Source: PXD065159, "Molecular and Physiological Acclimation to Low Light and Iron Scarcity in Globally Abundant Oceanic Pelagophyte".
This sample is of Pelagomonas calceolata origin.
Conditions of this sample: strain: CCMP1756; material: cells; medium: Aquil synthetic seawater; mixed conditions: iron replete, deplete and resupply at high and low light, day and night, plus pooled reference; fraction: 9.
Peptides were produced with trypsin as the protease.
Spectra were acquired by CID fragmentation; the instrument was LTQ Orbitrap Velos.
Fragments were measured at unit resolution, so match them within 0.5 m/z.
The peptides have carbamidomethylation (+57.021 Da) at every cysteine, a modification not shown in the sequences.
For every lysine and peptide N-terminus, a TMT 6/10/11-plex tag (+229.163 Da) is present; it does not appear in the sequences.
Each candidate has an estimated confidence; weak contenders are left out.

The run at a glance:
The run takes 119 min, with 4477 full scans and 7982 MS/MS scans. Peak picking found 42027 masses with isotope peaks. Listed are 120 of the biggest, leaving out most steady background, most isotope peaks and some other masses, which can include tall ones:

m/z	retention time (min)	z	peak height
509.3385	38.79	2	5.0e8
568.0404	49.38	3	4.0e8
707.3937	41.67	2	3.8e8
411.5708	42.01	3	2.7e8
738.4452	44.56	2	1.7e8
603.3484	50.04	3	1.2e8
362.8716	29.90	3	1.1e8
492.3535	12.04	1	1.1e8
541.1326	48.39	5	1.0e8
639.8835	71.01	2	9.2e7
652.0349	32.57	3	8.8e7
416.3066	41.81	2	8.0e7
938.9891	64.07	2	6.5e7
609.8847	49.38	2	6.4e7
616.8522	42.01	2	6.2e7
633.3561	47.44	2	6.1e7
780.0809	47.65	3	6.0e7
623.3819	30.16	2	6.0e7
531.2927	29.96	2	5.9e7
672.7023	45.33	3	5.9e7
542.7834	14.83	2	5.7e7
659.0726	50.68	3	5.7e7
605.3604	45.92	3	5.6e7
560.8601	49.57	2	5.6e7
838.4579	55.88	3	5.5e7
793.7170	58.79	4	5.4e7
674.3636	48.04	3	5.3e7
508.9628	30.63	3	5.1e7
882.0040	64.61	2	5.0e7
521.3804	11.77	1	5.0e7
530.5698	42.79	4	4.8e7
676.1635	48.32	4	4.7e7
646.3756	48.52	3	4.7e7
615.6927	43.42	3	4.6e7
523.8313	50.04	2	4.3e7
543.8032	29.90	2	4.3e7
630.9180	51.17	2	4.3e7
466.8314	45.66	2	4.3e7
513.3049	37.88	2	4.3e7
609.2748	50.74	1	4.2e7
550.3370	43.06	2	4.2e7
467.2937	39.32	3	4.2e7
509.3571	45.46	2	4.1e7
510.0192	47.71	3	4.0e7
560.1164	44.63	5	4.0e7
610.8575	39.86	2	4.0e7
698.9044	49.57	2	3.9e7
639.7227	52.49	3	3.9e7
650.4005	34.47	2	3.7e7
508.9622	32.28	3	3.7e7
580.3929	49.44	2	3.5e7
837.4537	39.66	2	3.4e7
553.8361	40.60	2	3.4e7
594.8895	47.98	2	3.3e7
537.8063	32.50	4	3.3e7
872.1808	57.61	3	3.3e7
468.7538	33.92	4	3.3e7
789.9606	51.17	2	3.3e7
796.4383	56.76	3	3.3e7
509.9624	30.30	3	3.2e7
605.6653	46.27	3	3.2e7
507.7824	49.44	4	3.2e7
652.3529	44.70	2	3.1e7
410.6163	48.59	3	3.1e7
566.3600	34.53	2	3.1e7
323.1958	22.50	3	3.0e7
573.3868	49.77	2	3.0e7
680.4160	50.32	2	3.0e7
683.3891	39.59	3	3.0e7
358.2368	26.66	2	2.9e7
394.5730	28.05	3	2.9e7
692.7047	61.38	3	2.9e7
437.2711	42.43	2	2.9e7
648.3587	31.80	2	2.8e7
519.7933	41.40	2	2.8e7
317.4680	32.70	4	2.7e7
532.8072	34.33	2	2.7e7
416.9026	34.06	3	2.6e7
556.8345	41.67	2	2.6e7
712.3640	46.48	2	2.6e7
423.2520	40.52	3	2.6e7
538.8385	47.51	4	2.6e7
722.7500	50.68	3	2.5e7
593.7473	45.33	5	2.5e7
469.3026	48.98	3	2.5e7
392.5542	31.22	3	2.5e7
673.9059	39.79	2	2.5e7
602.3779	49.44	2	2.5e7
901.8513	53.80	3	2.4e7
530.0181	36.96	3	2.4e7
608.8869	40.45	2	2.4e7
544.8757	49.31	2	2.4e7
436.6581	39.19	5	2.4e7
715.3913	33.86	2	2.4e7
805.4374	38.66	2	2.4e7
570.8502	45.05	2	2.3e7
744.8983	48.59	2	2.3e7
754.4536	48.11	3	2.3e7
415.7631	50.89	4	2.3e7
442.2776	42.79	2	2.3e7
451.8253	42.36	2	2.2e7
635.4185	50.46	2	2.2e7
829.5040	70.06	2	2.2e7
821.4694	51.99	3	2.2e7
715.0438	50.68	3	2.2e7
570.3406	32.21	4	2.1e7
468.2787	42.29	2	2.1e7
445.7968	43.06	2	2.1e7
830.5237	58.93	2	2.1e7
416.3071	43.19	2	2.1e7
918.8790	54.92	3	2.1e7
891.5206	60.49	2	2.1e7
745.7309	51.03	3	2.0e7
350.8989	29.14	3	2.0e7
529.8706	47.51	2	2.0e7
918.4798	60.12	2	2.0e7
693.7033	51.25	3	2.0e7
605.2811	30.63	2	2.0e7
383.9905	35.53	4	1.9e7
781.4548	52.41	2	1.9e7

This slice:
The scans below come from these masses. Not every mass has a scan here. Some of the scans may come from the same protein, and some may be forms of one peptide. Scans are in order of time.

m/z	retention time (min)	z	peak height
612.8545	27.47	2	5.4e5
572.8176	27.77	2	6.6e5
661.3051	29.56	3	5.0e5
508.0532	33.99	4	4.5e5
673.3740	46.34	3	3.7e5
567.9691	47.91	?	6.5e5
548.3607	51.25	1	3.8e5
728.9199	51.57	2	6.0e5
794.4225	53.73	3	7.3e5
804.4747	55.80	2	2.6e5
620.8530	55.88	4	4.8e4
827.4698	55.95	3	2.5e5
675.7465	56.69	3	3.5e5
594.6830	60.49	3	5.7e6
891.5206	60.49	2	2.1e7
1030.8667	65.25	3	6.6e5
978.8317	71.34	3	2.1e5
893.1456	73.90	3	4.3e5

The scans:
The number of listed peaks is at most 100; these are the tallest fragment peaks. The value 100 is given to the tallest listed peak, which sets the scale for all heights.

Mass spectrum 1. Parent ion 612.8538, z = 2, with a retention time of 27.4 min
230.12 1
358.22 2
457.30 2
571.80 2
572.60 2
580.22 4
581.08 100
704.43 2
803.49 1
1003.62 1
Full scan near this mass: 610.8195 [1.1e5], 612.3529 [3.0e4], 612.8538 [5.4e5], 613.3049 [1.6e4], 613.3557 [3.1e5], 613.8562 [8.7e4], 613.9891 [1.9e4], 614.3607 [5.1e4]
Shortlist: {"QVSGTM[Oxidation]K": "35%"}
From: ATP synthase subunit alpha (PECAL_4P00780, A0A8J2SM38), if the peptide is right
Marked peaks:
* 457.30 = b2

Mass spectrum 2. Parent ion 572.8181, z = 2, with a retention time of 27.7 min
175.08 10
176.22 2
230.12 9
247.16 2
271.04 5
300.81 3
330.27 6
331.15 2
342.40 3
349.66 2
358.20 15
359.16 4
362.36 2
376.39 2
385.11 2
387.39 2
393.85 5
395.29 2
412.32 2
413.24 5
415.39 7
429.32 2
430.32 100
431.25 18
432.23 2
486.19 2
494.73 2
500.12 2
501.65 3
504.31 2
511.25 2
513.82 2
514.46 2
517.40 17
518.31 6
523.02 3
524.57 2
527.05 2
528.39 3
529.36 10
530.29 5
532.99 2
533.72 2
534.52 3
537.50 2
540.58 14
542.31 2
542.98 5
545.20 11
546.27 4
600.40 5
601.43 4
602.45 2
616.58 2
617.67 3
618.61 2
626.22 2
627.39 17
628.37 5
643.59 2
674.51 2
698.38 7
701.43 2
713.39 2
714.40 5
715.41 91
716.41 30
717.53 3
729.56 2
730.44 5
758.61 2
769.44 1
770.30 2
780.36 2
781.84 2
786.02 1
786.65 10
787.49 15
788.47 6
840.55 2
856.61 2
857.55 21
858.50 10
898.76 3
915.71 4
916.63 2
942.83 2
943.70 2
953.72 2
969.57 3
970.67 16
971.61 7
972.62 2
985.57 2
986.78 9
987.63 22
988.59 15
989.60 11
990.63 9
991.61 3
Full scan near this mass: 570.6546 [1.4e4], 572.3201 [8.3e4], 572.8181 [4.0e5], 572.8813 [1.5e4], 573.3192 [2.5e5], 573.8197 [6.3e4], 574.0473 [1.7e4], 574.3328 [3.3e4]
Shortlist: {"QGNADAALR": "99%"}
From: Sel1 repeat family protein (PCAL00307_LOCUS8648, A0A7S4E6G5)
Marked peaks:
* 175.08 = y1
* 330.27 = a1
* 358.20 = b1
* 413.24 = y4-NH3
* 415.39 = b2
* 430.32 = y4
* 431.25 = y4 iso1
* 528.39 = y5-NH3
* 529.36 = b3
* 545.20 = y5
* 546.27 = y5 iso1
* 600.40 = b4
* 698.38 = b5-NH3
* 715.41 = b5
* 716.41 = b5 iso1
* 730.44 = y7
* 786.65 = b6
* 787.49 = y8
* 788.47 = y8 iso1
* 840.55 = b7-NH3
* 857.55 = b7
* 858.50 = b7 iso1
* 970.67 = b8
* 971.61 = b8 iso1

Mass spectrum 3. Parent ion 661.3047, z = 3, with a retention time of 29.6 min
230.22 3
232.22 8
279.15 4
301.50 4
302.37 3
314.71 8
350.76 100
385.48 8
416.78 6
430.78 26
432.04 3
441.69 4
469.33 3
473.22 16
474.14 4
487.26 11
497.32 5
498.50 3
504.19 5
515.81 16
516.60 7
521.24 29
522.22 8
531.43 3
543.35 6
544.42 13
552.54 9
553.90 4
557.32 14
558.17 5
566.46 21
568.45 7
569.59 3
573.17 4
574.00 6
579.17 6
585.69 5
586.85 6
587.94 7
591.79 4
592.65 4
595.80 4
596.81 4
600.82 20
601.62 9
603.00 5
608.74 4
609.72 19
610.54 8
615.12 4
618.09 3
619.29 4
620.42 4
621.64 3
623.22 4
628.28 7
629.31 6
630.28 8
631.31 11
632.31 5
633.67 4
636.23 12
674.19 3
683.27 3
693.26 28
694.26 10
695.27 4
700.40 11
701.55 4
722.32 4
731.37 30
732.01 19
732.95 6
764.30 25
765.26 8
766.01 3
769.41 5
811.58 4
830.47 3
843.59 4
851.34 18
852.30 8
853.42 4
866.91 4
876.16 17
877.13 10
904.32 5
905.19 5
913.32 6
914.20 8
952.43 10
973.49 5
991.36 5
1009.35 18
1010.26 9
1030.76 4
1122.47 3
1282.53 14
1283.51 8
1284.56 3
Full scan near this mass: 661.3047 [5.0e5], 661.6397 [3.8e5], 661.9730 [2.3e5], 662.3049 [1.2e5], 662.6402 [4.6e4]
Shortlist: {"RGAADCLGTSAGDCEGR": "99%"}
From: Sel1 repeat family protein (PCAL00307_LOCUS8648, A0A7S4E6G5)
Marked peaks:
* 232.22 = y2
* 350.76 = b5++
* 430.78 = b6++
* 487.26 = b7++
* 497.32 = b3-NH3
* 504.19 = y4-NH3
* 515.81 = b8++
* 521.24 = y4
* 522.22 = y4 iso1
* 557.32 = b9-H2O++ or a4
* 566.46 = b9++
* 600.82 = b10-H2O++
* 609.72 = b10++
* 636.23 = y5
* 693.26 = y6
* 694.26 = y6 iso1
* 700.40 = b5
* 701.55 = b5 iso1
* 731.37 = b13++
* 764.30 = y7
* 765.26 = y7 iso1
* 851.34 = y8
* 852.30 = y8 iso1
* 876.16 = b15++
* 952.43 = y9
* 973.49 = b7
* 1009.35 = y10
* 1010.26 = y10 iso1
* 1122.47 = y11
* 1282.53 = y12
* 1283.51 = y12 iso1

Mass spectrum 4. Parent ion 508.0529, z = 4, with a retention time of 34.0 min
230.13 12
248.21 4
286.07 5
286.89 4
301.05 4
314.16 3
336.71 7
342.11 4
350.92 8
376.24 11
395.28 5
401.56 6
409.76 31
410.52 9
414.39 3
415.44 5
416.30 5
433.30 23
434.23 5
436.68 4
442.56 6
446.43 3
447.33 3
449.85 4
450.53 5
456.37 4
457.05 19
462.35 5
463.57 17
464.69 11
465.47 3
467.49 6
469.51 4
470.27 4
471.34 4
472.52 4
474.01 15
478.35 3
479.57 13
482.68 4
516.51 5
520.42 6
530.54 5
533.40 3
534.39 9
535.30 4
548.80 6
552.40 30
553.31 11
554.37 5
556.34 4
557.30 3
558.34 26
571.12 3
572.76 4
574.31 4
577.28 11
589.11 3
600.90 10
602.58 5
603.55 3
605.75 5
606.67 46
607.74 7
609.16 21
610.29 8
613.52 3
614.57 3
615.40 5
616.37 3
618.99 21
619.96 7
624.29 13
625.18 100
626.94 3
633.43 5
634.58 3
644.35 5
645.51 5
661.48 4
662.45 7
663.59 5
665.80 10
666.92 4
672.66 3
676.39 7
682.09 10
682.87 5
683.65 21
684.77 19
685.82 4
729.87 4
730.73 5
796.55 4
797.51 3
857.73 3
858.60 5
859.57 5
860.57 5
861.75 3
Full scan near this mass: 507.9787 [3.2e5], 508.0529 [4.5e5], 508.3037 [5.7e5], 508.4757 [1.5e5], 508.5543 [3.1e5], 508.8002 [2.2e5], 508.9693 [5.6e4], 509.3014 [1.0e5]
Shortlist: {"GQRELIIGDRQTGK": "99%"}
From: ATP synthase subunit alpha (PECAL_4P00780, A0A8J2SM38)
Marked peaks:
* 350.92 = b4++
* 376.24 = y1
* 409.76 = y5++
* 433.30 = y2
* 434.23 = y2 iso1
* 534.39 = y3
* 535.30 = y3 iso1
* 552.40 = y8++
* 606.67 = b9++
* 609.16 = y9++
* 662.45 = y4
* 665.80 = y10++

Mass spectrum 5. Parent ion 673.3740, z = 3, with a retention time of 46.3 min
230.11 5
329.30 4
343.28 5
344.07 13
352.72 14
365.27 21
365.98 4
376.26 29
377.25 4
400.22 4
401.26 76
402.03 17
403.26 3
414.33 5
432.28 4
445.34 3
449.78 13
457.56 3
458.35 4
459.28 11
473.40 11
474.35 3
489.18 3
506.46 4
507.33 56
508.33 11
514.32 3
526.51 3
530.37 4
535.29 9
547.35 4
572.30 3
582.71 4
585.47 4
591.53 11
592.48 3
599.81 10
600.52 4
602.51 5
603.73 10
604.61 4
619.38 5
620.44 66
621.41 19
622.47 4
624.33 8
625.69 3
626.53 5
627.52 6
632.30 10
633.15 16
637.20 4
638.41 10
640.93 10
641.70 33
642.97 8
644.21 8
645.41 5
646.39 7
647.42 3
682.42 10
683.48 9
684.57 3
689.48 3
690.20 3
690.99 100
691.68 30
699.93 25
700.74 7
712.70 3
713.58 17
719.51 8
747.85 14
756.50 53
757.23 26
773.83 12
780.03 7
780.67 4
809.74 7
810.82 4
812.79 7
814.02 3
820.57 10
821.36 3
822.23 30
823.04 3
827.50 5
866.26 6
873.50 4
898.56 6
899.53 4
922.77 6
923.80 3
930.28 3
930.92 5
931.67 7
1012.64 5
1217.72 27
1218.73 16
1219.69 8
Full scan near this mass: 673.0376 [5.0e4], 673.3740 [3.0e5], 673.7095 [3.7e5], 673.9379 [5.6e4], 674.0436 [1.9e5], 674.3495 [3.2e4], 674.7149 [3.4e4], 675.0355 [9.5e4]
Shortlist: {"VANAQNANGETVLMK": "99%"}
From: PAS domain-containing protein (PECAL_6P07800, A0A8J2T0Z5)
Marked peaks:
* 329.30 = b1
* 376.26 = y1
* 377.25 = y1 iso1
* 400.22 = b2
* 449.78 = b7++
* 507.33 = y2
* 508.33 = y2 iso1
* 514.32 = b3
* 535.29 = b9++
* 585.47 = b4
* 599.81 = b10++
* 620.44 = y3
* 621.41 = y3 iso1
* 641.70 = b11-H2O++
* 690.99 = b12-H2O++
* 699.93 = b12++
* 713.58 = b5
* 719.51 = y4
* 756.50 = b13++
* 820.57 = y5
* 822.23 = b14++
* 827.50 = b6
* 898.56 = b7
* 899.53 = b7 iso1
* 1012.64 = b8

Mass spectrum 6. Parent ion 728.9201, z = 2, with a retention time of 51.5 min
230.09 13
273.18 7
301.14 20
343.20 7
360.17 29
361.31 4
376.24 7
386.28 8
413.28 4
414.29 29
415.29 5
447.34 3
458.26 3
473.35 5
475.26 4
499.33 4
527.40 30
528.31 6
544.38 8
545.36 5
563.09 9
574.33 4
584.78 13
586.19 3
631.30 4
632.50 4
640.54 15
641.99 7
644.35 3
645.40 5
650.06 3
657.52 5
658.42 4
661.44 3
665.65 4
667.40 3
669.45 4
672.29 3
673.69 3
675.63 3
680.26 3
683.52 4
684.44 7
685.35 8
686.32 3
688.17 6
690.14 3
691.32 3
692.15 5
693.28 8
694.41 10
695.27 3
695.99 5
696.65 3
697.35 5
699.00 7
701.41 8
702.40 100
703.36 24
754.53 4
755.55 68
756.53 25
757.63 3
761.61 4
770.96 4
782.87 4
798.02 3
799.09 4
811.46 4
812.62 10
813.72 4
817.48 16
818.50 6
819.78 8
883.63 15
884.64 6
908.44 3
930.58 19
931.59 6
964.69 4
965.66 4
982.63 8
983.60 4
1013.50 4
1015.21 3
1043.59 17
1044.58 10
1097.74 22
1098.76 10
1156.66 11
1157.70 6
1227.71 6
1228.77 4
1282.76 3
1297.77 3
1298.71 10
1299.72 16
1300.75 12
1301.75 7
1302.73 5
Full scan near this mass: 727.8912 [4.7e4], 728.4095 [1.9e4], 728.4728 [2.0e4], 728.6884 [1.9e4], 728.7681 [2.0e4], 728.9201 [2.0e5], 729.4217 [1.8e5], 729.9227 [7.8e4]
Shortlist: {"AILLDGAVDNAR": "99%"}
From: Uncharacterized protein (PCAL00307_LOCUS5116, A0A7S3ZPC8)
Marked peaks:
* 273.18 = a1
* 301.14 = b1
* 360.17 = y3
* 361.31 = y3 iso1
* 386.28 = a2
* 414.29 = b2
* 415.29 = b2 iso1
* 458.26 = y4-NH3
* 475.26 = y4
* 527.40 = b3
* 528.31 = b3 iso1
* 574.33 = y5
* 640.54 = b4
* 645.40 = y6
* 684.44 = y7-H2O
* 685.35 = y7-NH3
* 686.32 = y7-NH3 iso1
* 702.40 = y7
* 703.36 = y7 iso1
* 755.55 = b5
* 756.53 = b5 iso1
* 812.62 = b6
* 813.72 = b6 iso1
* 817.48 = y8
* 818.50 = y8 iso1
* 883.63 = b7
* 884.64 = b7 iso1
* 930.58 = y9
* 931.59 = y9 iso1
* 964.69 = b8-H2O
* 982.63 = b8
* 983.60 = b8 iso1
* 1043.59 = y10
* 1044.58 = y10 iso1
* 1097.74 = b9
* 1098.76 = b9 iso1
* 1156.66 = y11
* 1157.70 = y11 iso1
* 1282.76 = b11

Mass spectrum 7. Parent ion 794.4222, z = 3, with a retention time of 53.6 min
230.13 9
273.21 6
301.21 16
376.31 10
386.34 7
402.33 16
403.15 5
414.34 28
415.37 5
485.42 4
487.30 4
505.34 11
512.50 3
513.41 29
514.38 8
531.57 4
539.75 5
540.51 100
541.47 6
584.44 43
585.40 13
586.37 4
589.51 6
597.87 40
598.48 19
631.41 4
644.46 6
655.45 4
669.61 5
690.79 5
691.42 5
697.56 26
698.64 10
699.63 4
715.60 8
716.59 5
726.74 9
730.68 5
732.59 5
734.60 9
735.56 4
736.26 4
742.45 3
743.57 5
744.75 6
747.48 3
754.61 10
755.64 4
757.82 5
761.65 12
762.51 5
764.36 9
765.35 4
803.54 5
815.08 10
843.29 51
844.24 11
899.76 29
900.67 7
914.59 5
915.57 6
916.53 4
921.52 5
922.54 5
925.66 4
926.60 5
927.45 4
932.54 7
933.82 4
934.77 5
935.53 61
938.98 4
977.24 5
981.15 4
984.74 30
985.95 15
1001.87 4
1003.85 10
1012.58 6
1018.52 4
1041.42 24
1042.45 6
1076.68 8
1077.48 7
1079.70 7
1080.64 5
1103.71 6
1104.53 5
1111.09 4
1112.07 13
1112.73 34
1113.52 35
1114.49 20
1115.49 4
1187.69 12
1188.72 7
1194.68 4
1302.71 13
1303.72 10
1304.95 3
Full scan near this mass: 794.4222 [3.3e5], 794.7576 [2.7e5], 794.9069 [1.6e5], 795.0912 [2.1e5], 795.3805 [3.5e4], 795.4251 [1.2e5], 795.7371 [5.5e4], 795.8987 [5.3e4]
Shortlist: {"ALVAIGCSADDFEAAREK": "99%"}
From: CHORD domain-containing protein (PECAL_3P20580, A0A8J2SGV2)
Marked peaks:
* 273.21 = a1
* 301.21 = b1
* 376.31 = y1
* 386.34 = a2
* 402.33 = y5++
* 414.34 = b2
* 415.37 = b2 iso1
* 485.42 = a3
* 487.30 = y2-H2O
* 505.34 = y2
* 513.41 = b3
* 514.38 = b3 iso1
* 540.51 = y7++
* 584.44 = b4
* 585.40 = b4 iso1
* 597.87 = y8++
* 644.46 = y3-NH3
* 655.45 = y9++
* 697.56 = b5
* 698.64 = b5 iso1
* 732.59 = y4
* 734.60 = y11++
* 754.61 = b6
* 755.64 = b6 iso1
* 803.54 = y5
* 843.29 = y13++
* 899.76 = y14++
* 915.57 = y6-NH3
* 916.53 = y6-NH3 iso1
* 932.54 = y6
* 938.98 = b16++
* 984.74 = y16++
* 1003.85 = b17++
* 1041.42 = y17++
* 1079.70 = y7
* 1080.64 = y7 iso1
* 1187.69 = b10
* 1188.72 = b10 iso1
* 1194.68 = y8
* 1302.71 = b11
* 1303.72 = b11 iso1

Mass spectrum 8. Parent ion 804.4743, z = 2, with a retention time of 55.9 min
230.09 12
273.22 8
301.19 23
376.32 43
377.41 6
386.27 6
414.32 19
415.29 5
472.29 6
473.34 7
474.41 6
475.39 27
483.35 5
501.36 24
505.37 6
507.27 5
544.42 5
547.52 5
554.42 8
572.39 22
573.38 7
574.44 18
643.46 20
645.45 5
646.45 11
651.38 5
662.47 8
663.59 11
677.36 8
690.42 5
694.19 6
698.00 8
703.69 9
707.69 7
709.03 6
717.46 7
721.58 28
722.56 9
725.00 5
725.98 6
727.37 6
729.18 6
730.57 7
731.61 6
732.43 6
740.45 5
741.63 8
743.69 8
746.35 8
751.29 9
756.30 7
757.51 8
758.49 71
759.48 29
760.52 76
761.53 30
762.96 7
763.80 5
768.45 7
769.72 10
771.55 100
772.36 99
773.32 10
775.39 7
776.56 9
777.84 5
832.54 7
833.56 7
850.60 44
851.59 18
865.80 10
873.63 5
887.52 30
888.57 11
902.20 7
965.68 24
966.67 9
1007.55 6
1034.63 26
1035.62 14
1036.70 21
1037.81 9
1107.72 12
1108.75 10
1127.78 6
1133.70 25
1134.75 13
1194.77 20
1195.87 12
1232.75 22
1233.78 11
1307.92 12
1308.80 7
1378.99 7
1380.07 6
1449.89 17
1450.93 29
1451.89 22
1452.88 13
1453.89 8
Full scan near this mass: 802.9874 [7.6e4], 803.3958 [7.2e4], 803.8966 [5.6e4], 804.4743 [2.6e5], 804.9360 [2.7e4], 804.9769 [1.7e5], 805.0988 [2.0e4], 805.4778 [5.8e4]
Shortlist: {"ALSAADEFVVK": "99%"}
From: Gamma-butyrobetaine hydroxylase-like N-terminal domain-containing protein (PECAL_6P09170, A0A8J2X3Q9)
Marked peaks:
* 273.22 = a1
* 301.19 = b1
* 376.32 = y1
* 377.41 = y1 iso1
* 386.27 = a2
* 414.32 = b2
* 415.29 = b2 iso1
* 473.34 = a3
* 475.39 = y2
* 501.36 = b3
* 544.42 = a4
* 572.39 = b4
* 573.38 = b4 iso1
* 574.44 = y3
* 643.46 = b5
* 721.58 = y4
* 722.56 = y4 iso1
* 730.57 = a6
* 740.45 = b6-H2O
* 758.49 = b6
* 759.48 = b6 iso1
* 832.54 = y5-H2O
* 833.56 = y5-NH3
* 850.60 = y5
* 851.59 = y5 iso1
* 887.52 = b7
* 888.57 = b7 iso1
* 965.68 = y6
* 966.67 = y6 iso1
* 1034.63 = b8
* 1035.62 = b8 iso1
* 1036.70 = y7
* 1037.81 = y7 iso1
* 1107.72 = y8
* 1108.75 = y8 iso1
* 1133.70 = b9
* 1134.75 = b9 iso1
* 1194.77 = y9
* 1195.87 = y9 iso1
* 1232.75 = b10
* 1233.78 = b10 iso1
* 1307.92 = y10
* 1308.80 = y10 iso1

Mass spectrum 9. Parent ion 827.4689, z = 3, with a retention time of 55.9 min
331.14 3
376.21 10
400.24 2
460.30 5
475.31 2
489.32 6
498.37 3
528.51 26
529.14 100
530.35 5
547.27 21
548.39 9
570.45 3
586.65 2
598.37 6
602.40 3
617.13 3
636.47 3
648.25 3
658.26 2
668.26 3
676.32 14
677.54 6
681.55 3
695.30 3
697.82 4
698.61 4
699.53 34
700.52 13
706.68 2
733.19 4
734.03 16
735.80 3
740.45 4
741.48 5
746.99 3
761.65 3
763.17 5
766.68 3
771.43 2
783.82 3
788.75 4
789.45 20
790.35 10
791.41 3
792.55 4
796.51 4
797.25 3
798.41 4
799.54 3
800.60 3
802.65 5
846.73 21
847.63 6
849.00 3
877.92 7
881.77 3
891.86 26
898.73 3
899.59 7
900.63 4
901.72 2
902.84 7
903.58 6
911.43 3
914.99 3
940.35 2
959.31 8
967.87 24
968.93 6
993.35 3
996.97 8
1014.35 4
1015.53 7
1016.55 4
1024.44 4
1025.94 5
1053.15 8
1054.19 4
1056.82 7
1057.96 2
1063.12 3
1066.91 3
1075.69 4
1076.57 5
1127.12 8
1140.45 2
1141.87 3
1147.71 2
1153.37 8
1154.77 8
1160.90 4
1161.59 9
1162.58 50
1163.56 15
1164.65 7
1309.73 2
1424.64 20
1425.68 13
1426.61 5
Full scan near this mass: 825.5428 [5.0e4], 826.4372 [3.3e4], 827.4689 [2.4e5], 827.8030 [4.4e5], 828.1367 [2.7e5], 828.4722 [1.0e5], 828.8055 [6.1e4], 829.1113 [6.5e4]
Shortlist: {"TTDELPEMYDKPLLK": "99%"}
From: PAS domain-containing protein (PECAL_6P07800, A0A8J2T0Z5)
Marked peaks:
* 331.14 = b1
* 376.21 = y1
* 489.32 = y2
* 529.14 = y5++
* 547.27 = b3
* 548.39 = b3 iso1
* 602.40 = y3
* 676.32 = b4
* 699.53 = y4
* 700.52 = y4 iso1
* 771.43 = b5-H2O
* 789.45 = b5
* 790.35 = b5 iso1
* 846.73 = y10++
* 891.86 = b11++
* 967.87 = y12++
* 996.97 = b13++
* 1015.53 = b7
* 1016.55 = b7 iso1
* 1053.15 = b14++
* 1056.82 = y5
* 1057.96 = y5 iso1
* 1075.69 = y14++
* 1154.77 = y6-NH3
* 1424.64 = b10
* 1425.68 = b10 iso1

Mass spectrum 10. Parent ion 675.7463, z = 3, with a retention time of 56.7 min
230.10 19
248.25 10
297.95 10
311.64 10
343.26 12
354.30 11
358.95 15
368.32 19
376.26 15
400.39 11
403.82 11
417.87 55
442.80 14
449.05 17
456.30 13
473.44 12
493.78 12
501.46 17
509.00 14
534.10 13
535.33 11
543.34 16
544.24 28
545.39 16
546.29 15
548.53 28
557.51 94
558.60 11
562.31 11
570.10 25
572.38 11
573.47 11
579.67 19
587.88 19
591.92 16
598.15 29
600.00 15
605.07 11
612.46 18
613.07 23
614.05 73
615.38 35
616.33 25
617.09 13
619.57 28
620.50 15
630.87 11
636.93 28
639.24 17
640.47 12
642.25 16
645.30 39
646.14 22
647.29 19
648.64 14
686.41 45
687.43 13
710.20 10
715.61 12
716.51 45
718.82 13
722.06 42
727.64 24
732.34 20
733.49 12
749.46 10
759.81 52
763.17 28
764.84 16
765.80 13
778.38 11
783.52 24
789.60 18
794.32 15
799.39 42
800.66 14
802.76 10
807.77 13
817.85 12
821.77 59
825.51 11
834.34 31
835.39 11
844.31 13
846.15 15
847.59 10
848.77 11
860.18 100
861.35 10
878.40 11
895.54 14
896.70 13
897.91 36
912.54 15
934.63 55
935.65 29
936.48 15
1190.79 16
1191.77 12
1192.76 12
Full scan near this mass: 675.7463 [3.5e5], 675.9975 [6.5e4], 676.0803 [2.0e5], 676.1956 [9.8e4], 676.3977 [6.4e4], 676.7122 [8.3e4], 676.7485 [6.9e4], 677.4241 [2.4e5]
Shortlist: {"EKPATQLLNAAAALR": "99%"}
From: Kinesin-like protein (PCAL00307_LOCUS19628, A0A7S4A5F3)
Marked peaks:
* 400.39 = y8++
* 442.80 = b4++
* 501.46 = y5
* 557.51 = b6++
* 572.38 = y6
* 614.05 = b7++
* 686.41 = y7
* 687.43 = y7 iso1
* 716.51 = b2
* 727.64 = b9++
* 763.17 = b10++
* 799.39 = y8
* 834.34 = y14++ or b12++
* 912.54 = y9

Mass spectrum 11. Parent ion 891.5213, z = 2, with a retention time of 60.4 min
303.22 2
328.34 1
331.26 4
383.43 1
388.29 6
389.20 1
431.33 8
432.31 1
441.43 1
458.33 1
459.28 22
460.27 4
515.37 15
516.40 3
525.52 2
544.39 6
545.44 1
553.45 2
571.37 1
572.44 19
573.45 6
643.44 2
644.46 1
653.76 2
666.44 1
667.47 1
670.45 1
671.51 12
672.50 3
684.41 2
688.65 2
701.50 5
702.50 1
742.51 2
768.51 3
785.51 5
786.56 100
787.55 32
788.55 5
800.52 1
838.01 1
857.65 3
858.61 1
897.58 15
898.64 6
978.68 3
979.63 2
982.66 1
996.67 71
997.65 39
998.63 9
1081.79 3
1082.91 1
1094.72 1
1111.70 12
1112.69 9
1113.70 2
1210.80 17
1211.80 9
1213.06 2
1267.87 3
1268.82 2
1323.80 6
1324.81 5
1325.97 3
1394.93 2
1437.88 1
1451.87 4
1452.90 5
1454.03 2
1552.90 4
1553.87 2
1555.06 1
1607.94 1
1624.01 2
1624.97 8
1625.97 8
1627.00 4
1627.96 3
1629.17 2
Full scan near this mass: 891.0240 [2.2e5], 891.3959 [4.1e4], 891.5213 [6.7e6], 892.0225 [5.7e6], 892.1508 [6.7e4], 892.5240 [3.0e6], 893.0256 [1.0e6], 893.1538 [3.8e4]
Shortlist: {"TGAIVDVPVGEGLLGR": "99%"}
From: ATP synthase subunit alpha (PECAL_4P00780, A0A8J2SM38)
Marked peaks:
* 331.26 = b1
* 388.29 = b2
* 389.20 = b2 iso1
* 431.33 = a3
* 458.33 = y4
* 459.28 = b3
* 460.27 = b3 iso1
* 515.37 = y5
* 516.40 = y5 iso1
* 544.39 = a4
* 572.44 = b4
* 573.45 = b4 iso1
* 671.51 = b5
* 672.50 = b5 iso1
* 701.50 = y7
* 702.50 = y7 iso1
* 768.51 = b6-H2O
* 786.56 = b6
* 787.55 = b6 iso1
* 857.65 = a7
* 897.58 = y9
* 898.64 = y9 iso1
* 978.68 = y10-H2O
* 982.66 = b8
* 996.67 = y10
* 997.65 = y10 iso1
* 1081.79 = b9
* 1082.91 = b9 iso1
* 1111.70 = y11
* 1112.69 = y11 iso1
* 1210.80 = y12
* 1211.80 = y12 iso1
* 1267.87 = b11
* 1268.82 = b11 iso1
* 1323.80 = y13
* 1324.81 = b12
* 1325.97 = b12 iso1
* 1394.93 = y14
* 1437.88 = b13
* 1451.87 = y15

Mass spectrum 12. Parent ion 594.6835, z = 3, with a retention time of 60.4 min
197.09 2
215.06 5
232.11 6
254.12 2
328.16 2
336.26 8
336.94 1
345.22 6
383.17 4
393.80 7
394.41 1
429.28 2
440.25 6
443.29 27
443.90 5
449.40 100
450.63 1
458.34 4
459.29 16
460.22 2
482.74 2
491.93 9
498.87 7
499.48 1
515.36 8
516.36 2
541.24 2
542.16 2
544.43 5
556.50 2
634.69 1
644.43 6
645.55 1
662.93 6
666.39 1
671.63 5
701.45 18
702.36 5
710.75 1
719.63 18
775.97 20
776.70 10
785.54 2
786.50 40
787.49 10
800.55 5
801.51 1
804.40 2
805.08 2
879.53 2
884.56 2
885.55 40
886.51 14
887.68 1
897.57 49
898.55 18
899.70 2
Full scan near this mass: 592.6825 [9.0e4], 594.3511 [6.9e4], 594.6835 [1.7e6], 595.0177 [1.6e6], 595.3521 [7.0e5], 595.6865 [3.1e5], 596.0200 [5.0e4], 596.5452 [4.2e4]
Same neutral mass as scan 11, at another charge and at about the same time. The peaks in common include scan 11's b3, b6, y4, y5, y7 and y9.
Shortlist: {"TGAIVDVPVGEGLLGR": "99%"}
From: ATP synthase subunit alpha (PECAL_4P00780, A0A8J2SM38)
Marked peaks:
* 215.06 = y2-NH3
* 232.11 = y2
* 345.22 = y3
* 443.29 = b7++
* 449.40 = y9++
* 458.34 = y4
* 459.29 = b3
* 460.22 = b3 iso1
* 491.93 = b8++
* 498.87 = y10++
* 515.36 = y5
* 516.36 = y5 iso1
* 544.43 = a4
* 644.43 = y6
* 645.55 = y6 iso1
* 701.45 = y7
* 702.36 = y7 iso1
* 719.63 = b13++
* 775.97 = b14++
* 786.50 = b6
* 787.49 = b6 iso1
* 800.55 = y8
* 801.51 = y8 iso1
* 885.55 = b7
* 886.51 = b7 iso1
* 897.57 = y9
* 898.55 = y9 iso1

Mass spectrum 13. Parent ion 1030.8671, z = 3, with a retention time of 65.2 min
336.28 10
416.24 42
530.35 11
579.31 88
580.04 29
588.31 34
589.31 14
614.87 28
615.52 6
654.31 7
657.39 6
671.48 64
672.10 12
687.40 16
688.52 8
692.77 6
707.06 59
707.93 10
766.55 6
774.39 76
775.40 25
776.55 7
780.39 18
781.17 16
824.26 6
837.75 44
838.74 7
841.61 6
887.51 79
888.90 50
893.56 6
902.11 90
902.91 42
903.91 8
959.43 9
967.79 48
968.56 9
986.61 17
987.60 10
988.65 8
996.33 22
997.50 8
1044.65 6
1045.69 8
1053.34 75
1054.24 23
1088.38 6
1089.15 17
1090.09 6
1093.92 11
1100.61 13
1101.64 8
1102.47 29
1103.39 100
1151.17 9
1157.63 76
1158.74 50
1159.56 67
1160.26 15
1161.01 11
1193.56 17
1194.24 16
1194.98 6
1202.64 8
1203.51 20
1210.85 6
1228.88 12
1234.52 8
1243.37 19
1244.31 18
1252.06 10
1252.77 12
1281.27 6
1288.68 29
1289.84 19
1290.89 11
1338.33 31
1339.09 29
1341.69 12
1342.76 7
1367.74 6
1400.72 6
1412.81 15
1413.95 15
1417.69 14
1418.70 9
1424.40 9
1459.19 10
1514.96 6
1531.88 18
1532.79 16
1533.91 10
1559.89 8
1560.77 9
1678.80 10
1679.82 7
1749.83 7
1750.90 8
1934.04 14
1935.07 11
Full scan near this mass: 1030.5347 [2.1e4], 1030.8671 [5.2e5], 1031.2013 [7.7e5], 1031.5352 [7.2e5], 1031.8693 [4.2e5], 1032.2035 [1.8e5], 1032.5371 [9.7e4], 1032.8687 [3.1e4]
Shortlist: {"RIGDVAGSGDALAFNEMGNVISVGDGIAR": "99%"}
From: ATP synthase subunit alpha (PECAL_4P00780, A0A8J2SM38)
Marked peaks:
* 336.28 = b4++
* 416.24 = y4
* 579.31 = b10++ or y12++
* 588.31 = y6
* 589.31 = y6 iso1
* 614.87 = b11++
* 654.31 = b4-NH3
* 671.48 = b4 or b12++
* 687.40 = y7
* 688.52 = y7 iso1
* 707.06 = b13++
* 766.55 = y15++
* 774.39 = y8
* 775.40 = y8 iso1
* 780.39 = b14++
* 837.75 = b15++
* 841.61 = b6
* 887.51 = y9
* 902.11 = b16++
* 967.79 = y19++ or b17++
* 986.61 = y10
* 987.60 = y10 iso1
* 996.33 = b18++
* 1053.34 = b19++ or y21++
* 1100.61 = y11
* 1101.64 = y11 iso1
* 1102.47 = b20++
* 1157.63 = y12 or b10
* 1159.56 = b21++
* 1161.01 = y24++
* 1193.56 = b22-H2O++
* 1202.64 = b22++
* 1210.85 = y25++
* 1243.37 = b23-H2O++
* 1252.06 = b23++
* 1288.68 = y13
* 1289.84 = y13 iso1
* 1338.33 = b25++
* 1341.69 = b12
* 1342.76 = b12 iso1
* 1400.72 = y14-NH3
* 1412.81 = b13
* 1413.95 = b13 iso1
* 1417.69 = y14
* 1418.70 = y14 iso1
* 1459.19 = b28++
* 1531.88 = y15 or a14
* 1559.89 = b14
* 1560.77 = b14 iso1
* 1678.80 = y16
* 1679.82 = y16 iso1
* 1749.83 = y17
* 1750.90 = y17 iso1
* 1934.04 = y19 or b17

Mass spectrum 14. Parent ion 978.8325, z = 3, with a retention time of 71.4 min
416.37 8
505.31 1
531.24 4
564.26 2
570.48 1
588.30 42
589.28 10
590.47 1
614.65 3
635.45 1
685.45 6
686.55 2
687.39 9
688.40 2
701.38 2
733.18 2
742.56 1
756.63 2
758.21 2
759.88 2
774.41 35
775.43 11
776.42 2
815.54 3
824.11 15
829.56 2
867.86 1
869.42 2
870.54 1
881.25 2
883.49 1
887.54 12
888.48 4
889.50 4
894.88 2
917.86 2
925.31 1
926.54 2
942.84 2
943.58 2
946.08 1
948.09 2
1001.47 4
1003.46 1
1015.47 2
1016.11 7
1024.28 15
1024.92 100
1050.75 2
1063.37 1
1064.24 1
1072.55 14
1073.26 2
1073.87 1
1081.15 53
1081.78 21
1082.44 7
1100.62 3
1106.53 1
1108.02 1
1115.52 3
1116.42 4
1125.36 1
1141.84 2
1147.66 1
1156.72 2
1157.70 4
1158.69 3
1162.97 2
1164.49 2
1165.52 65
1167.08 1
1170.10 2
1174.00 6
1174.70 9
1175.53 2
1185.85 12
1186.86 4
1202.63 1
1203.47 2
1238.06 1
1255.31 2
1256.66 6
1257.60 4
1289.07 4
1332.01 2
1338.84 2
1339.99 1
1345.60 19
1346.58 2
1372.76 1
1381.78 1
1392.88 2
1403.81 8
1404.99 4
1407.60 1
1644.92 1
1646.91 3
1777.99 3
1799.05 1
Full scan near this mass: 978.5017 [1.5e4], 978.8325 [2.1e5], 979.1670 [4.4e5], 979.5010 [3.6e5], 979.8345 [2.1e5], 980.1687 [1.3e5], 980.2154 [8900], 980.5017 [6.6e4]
Relative to scan 13, this peptide measures about 156.10 Da lighter. Recurring here: that scan's y4, y6, y7, y8, y9 and y11. Shifted by that mass, divided by the ion's charge: scan 13's b6 to 685.45 (b5 here), b12 to 1185.85 (b11 here), b13 to 1256.66 (b12 here), b14 to 1403.81 (b13 here), b16++ to 824.11 (b15++ here).
Shortlist: {"IGDVAGSGDALAFNEMGNVISVGDGIAR": "99%"}
From: ATP synthase subunit alpha (PECAL_4P00780, A0A8J2SM38)
Marked peaks:
* 416.37 = y4
* 531.24 = y5
* 588.30 = y6
* 589.28 = y6 iso1
* 685.45 = b5
* 686.55 = b5 iso1
* 687.39 = y7
* 688.40 = y7 iso1
* 774.41 = y8
* 775.43 = y8 iso1
* 824.11 = b15++
* 829.56 = b7
* 887.54 = y9
* 888.48 = y9 iso1
* 889.50 = b16++
* 1001.47 = b9
* 1024.92 = y20++ or b19++
* 1072.55 = b10
* 1081.15 = b20++
* 1100.62 = y11
* 1157.70 = y12
* 1158.69 = y12 iso1
* 1165.52 = b22-H2O++
* 1185.85 = b11
* 1186.86 = b11 iso1
* 1256.66 = b12
* 1257.60 = b12 iso1
* 1345.60 = b26++
* 1403.81 = b13
* 1404.99 = b13 iso1
* 1646.91 = b15
* 1777.99 = b16

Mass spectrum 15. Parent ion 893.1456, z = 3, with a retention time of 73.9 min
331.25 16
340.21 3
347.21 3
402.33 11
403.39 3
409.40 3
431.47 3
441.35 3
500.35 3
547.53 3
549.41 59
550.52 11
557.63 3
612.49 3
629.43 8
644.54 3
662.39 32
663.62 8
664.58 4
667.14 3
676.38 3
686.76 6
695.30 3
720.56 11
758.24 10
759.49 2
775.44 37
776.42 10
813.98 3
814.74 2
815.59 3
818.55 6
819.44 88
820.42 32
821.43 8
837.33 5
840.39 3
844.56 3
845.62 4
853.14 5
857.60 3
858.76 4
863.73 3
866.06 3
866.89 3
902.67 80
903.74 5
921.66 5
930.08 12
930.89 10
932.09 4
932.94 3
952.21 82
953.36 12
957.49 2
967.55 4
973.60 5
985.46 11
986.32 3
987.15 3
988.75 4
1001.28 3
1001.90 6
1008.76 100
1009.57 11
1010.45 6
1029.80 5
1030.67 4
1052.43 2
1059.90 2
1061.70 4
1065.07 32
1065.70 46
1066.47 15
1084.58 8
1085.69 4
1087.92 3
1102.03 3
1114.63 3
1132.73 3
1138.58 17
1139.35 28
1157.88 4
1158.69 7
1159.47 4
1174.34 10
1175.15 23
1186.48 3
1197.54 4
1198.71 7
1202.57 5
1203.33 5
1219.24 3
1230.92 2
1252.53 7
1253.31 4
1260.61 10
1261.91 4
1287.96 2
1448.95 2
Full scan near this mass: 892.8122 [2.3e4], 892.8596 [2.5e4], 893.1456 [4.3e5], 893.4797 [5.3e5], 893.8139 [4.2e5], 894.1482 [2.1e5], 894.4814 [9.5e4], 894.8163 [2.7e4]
Shortlist: {"QAQYVPLECEEQVVILFAGVR": "99%"}
From: ATP synthase subunit alpha (PECAL_4P00780, A0A8J2SM38)
Marked peaks:
* 331.25 = y3
* 402.33 = y4
* 403.39 = y4 iso1
* 549.41 = y5
* 550.52 = y5 iso1
* 662.39 = y6
* 720.56 = b4
* 775.44 = y7
* 776.42 = y7 iso1
* 819.44 = b5
* 820.42 = b5 iso1
* 902.67 = b13++
* 930.08 = y16++
* 952.21 = b14++
* 973.60 = y9
* 1008.76 = b15++
* 1065.07 = b16++
* 1138.58 = b17++
* 1158.69 = b8
* 1174.34 = b18++

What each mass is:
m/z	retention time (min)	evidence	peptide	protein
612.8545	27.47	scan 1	QVSGTM[Oxidation]K (only a guess)	ATP synthase subunit alpha (A0A8J2SM38), if the peptide is right
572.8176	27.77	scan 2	QGNADAALR	Sel1 repeat family protein (A0A7S4E6G5)
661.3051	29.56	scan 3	RGAADCLGTSAGDCEGR	Sel1 repeat family protein (A0A7S4E6G5)
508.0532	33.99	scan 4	GQRELIIGDRQTGK	ATP synthase subunit alpha (A0A8J2SM38)
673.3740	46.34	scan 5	VANAQNANGETVLMK	PAS domain-containing protein (A0A8J2T0Z5)
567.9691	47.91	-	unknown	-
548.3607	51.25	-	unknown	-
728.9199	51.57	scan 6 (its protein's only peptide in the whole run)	AILLDGAVDNAR	Uncharacterized protein (A0A7S3ZPC8) (rests on one peptide)
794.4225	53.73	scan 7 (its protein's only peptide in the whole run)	ALVAIGCSADDFEAAREK	CHORD domain-containing protein (A0A8J2SGV2) (rests on one peptide)
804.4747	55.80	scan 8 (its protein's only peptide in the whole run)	ALSAADEFVVK	Gamma-butyrobetaine hydroxylase-like N-terminal domain-containing protein (A0A8J2X3Q9) (rests on one peptide)
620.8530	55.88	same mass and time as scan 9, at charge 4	TTDELPEMYDKPLLK	PAS domain-containing protein (A0A8J2T0Z5)
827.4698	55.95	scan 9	TTDELPEMYDKPLLK	PAS domain-containing protein (A0A8J2T0Z5)
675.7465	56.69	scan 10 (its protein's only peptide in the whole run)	EKPATQLLNAAAALR	Kinesin-like protein (A0A7S4A5F3) (rests on one peptide)
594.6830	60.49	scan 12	TGAIVDVPVGEGLLGR	ATP synthase subunit alpha (A0A8J2SM38)
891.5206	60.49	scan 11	TGAIVDVPVGEGLLGR	ATP synthase subunit alpha (A0A8J2SM38)
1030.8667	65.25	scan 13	RIGDVAGSGDALAFNEMGNVISVGDGIAR	ATP synthase subunit alpha (A0A8J2SM38)
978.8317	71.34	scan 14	IGDVAGSGDALAFNEMGNVISVGDGIAR	ATP synthase subunit alpha (A0A8J2SM38)
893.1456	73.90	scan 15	QAQYVPLECEEQVVILFAGVR	ATP synthase subunit alpha (A0A8J2SM38)

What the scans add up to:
- Scans 2 and 3: 2 peptides of Sel1 repeat family protein (PCAL00307_LOCUS8648, A0A7S4E6G5). These scans cover residues 6-22 and 33-41 of its 136 residues.
- Scans 4, 11, 12, 13, 14 and 15: 5 peptides of ATP synthase subunit alpha (PECAL_4P00780, A0A8J2SM38). These scans cover residues 40-68, 119-134, 190-203 and 453-473 of its 534 residues. Scan 1 may belong here too.
- Scans 5 and 9: 2 peptides of PAS domain-containing protein (PECAL_6P07800, A0A8J2T0Z5). These scans cover residues 68-82 and 102-116 of its 452 residues.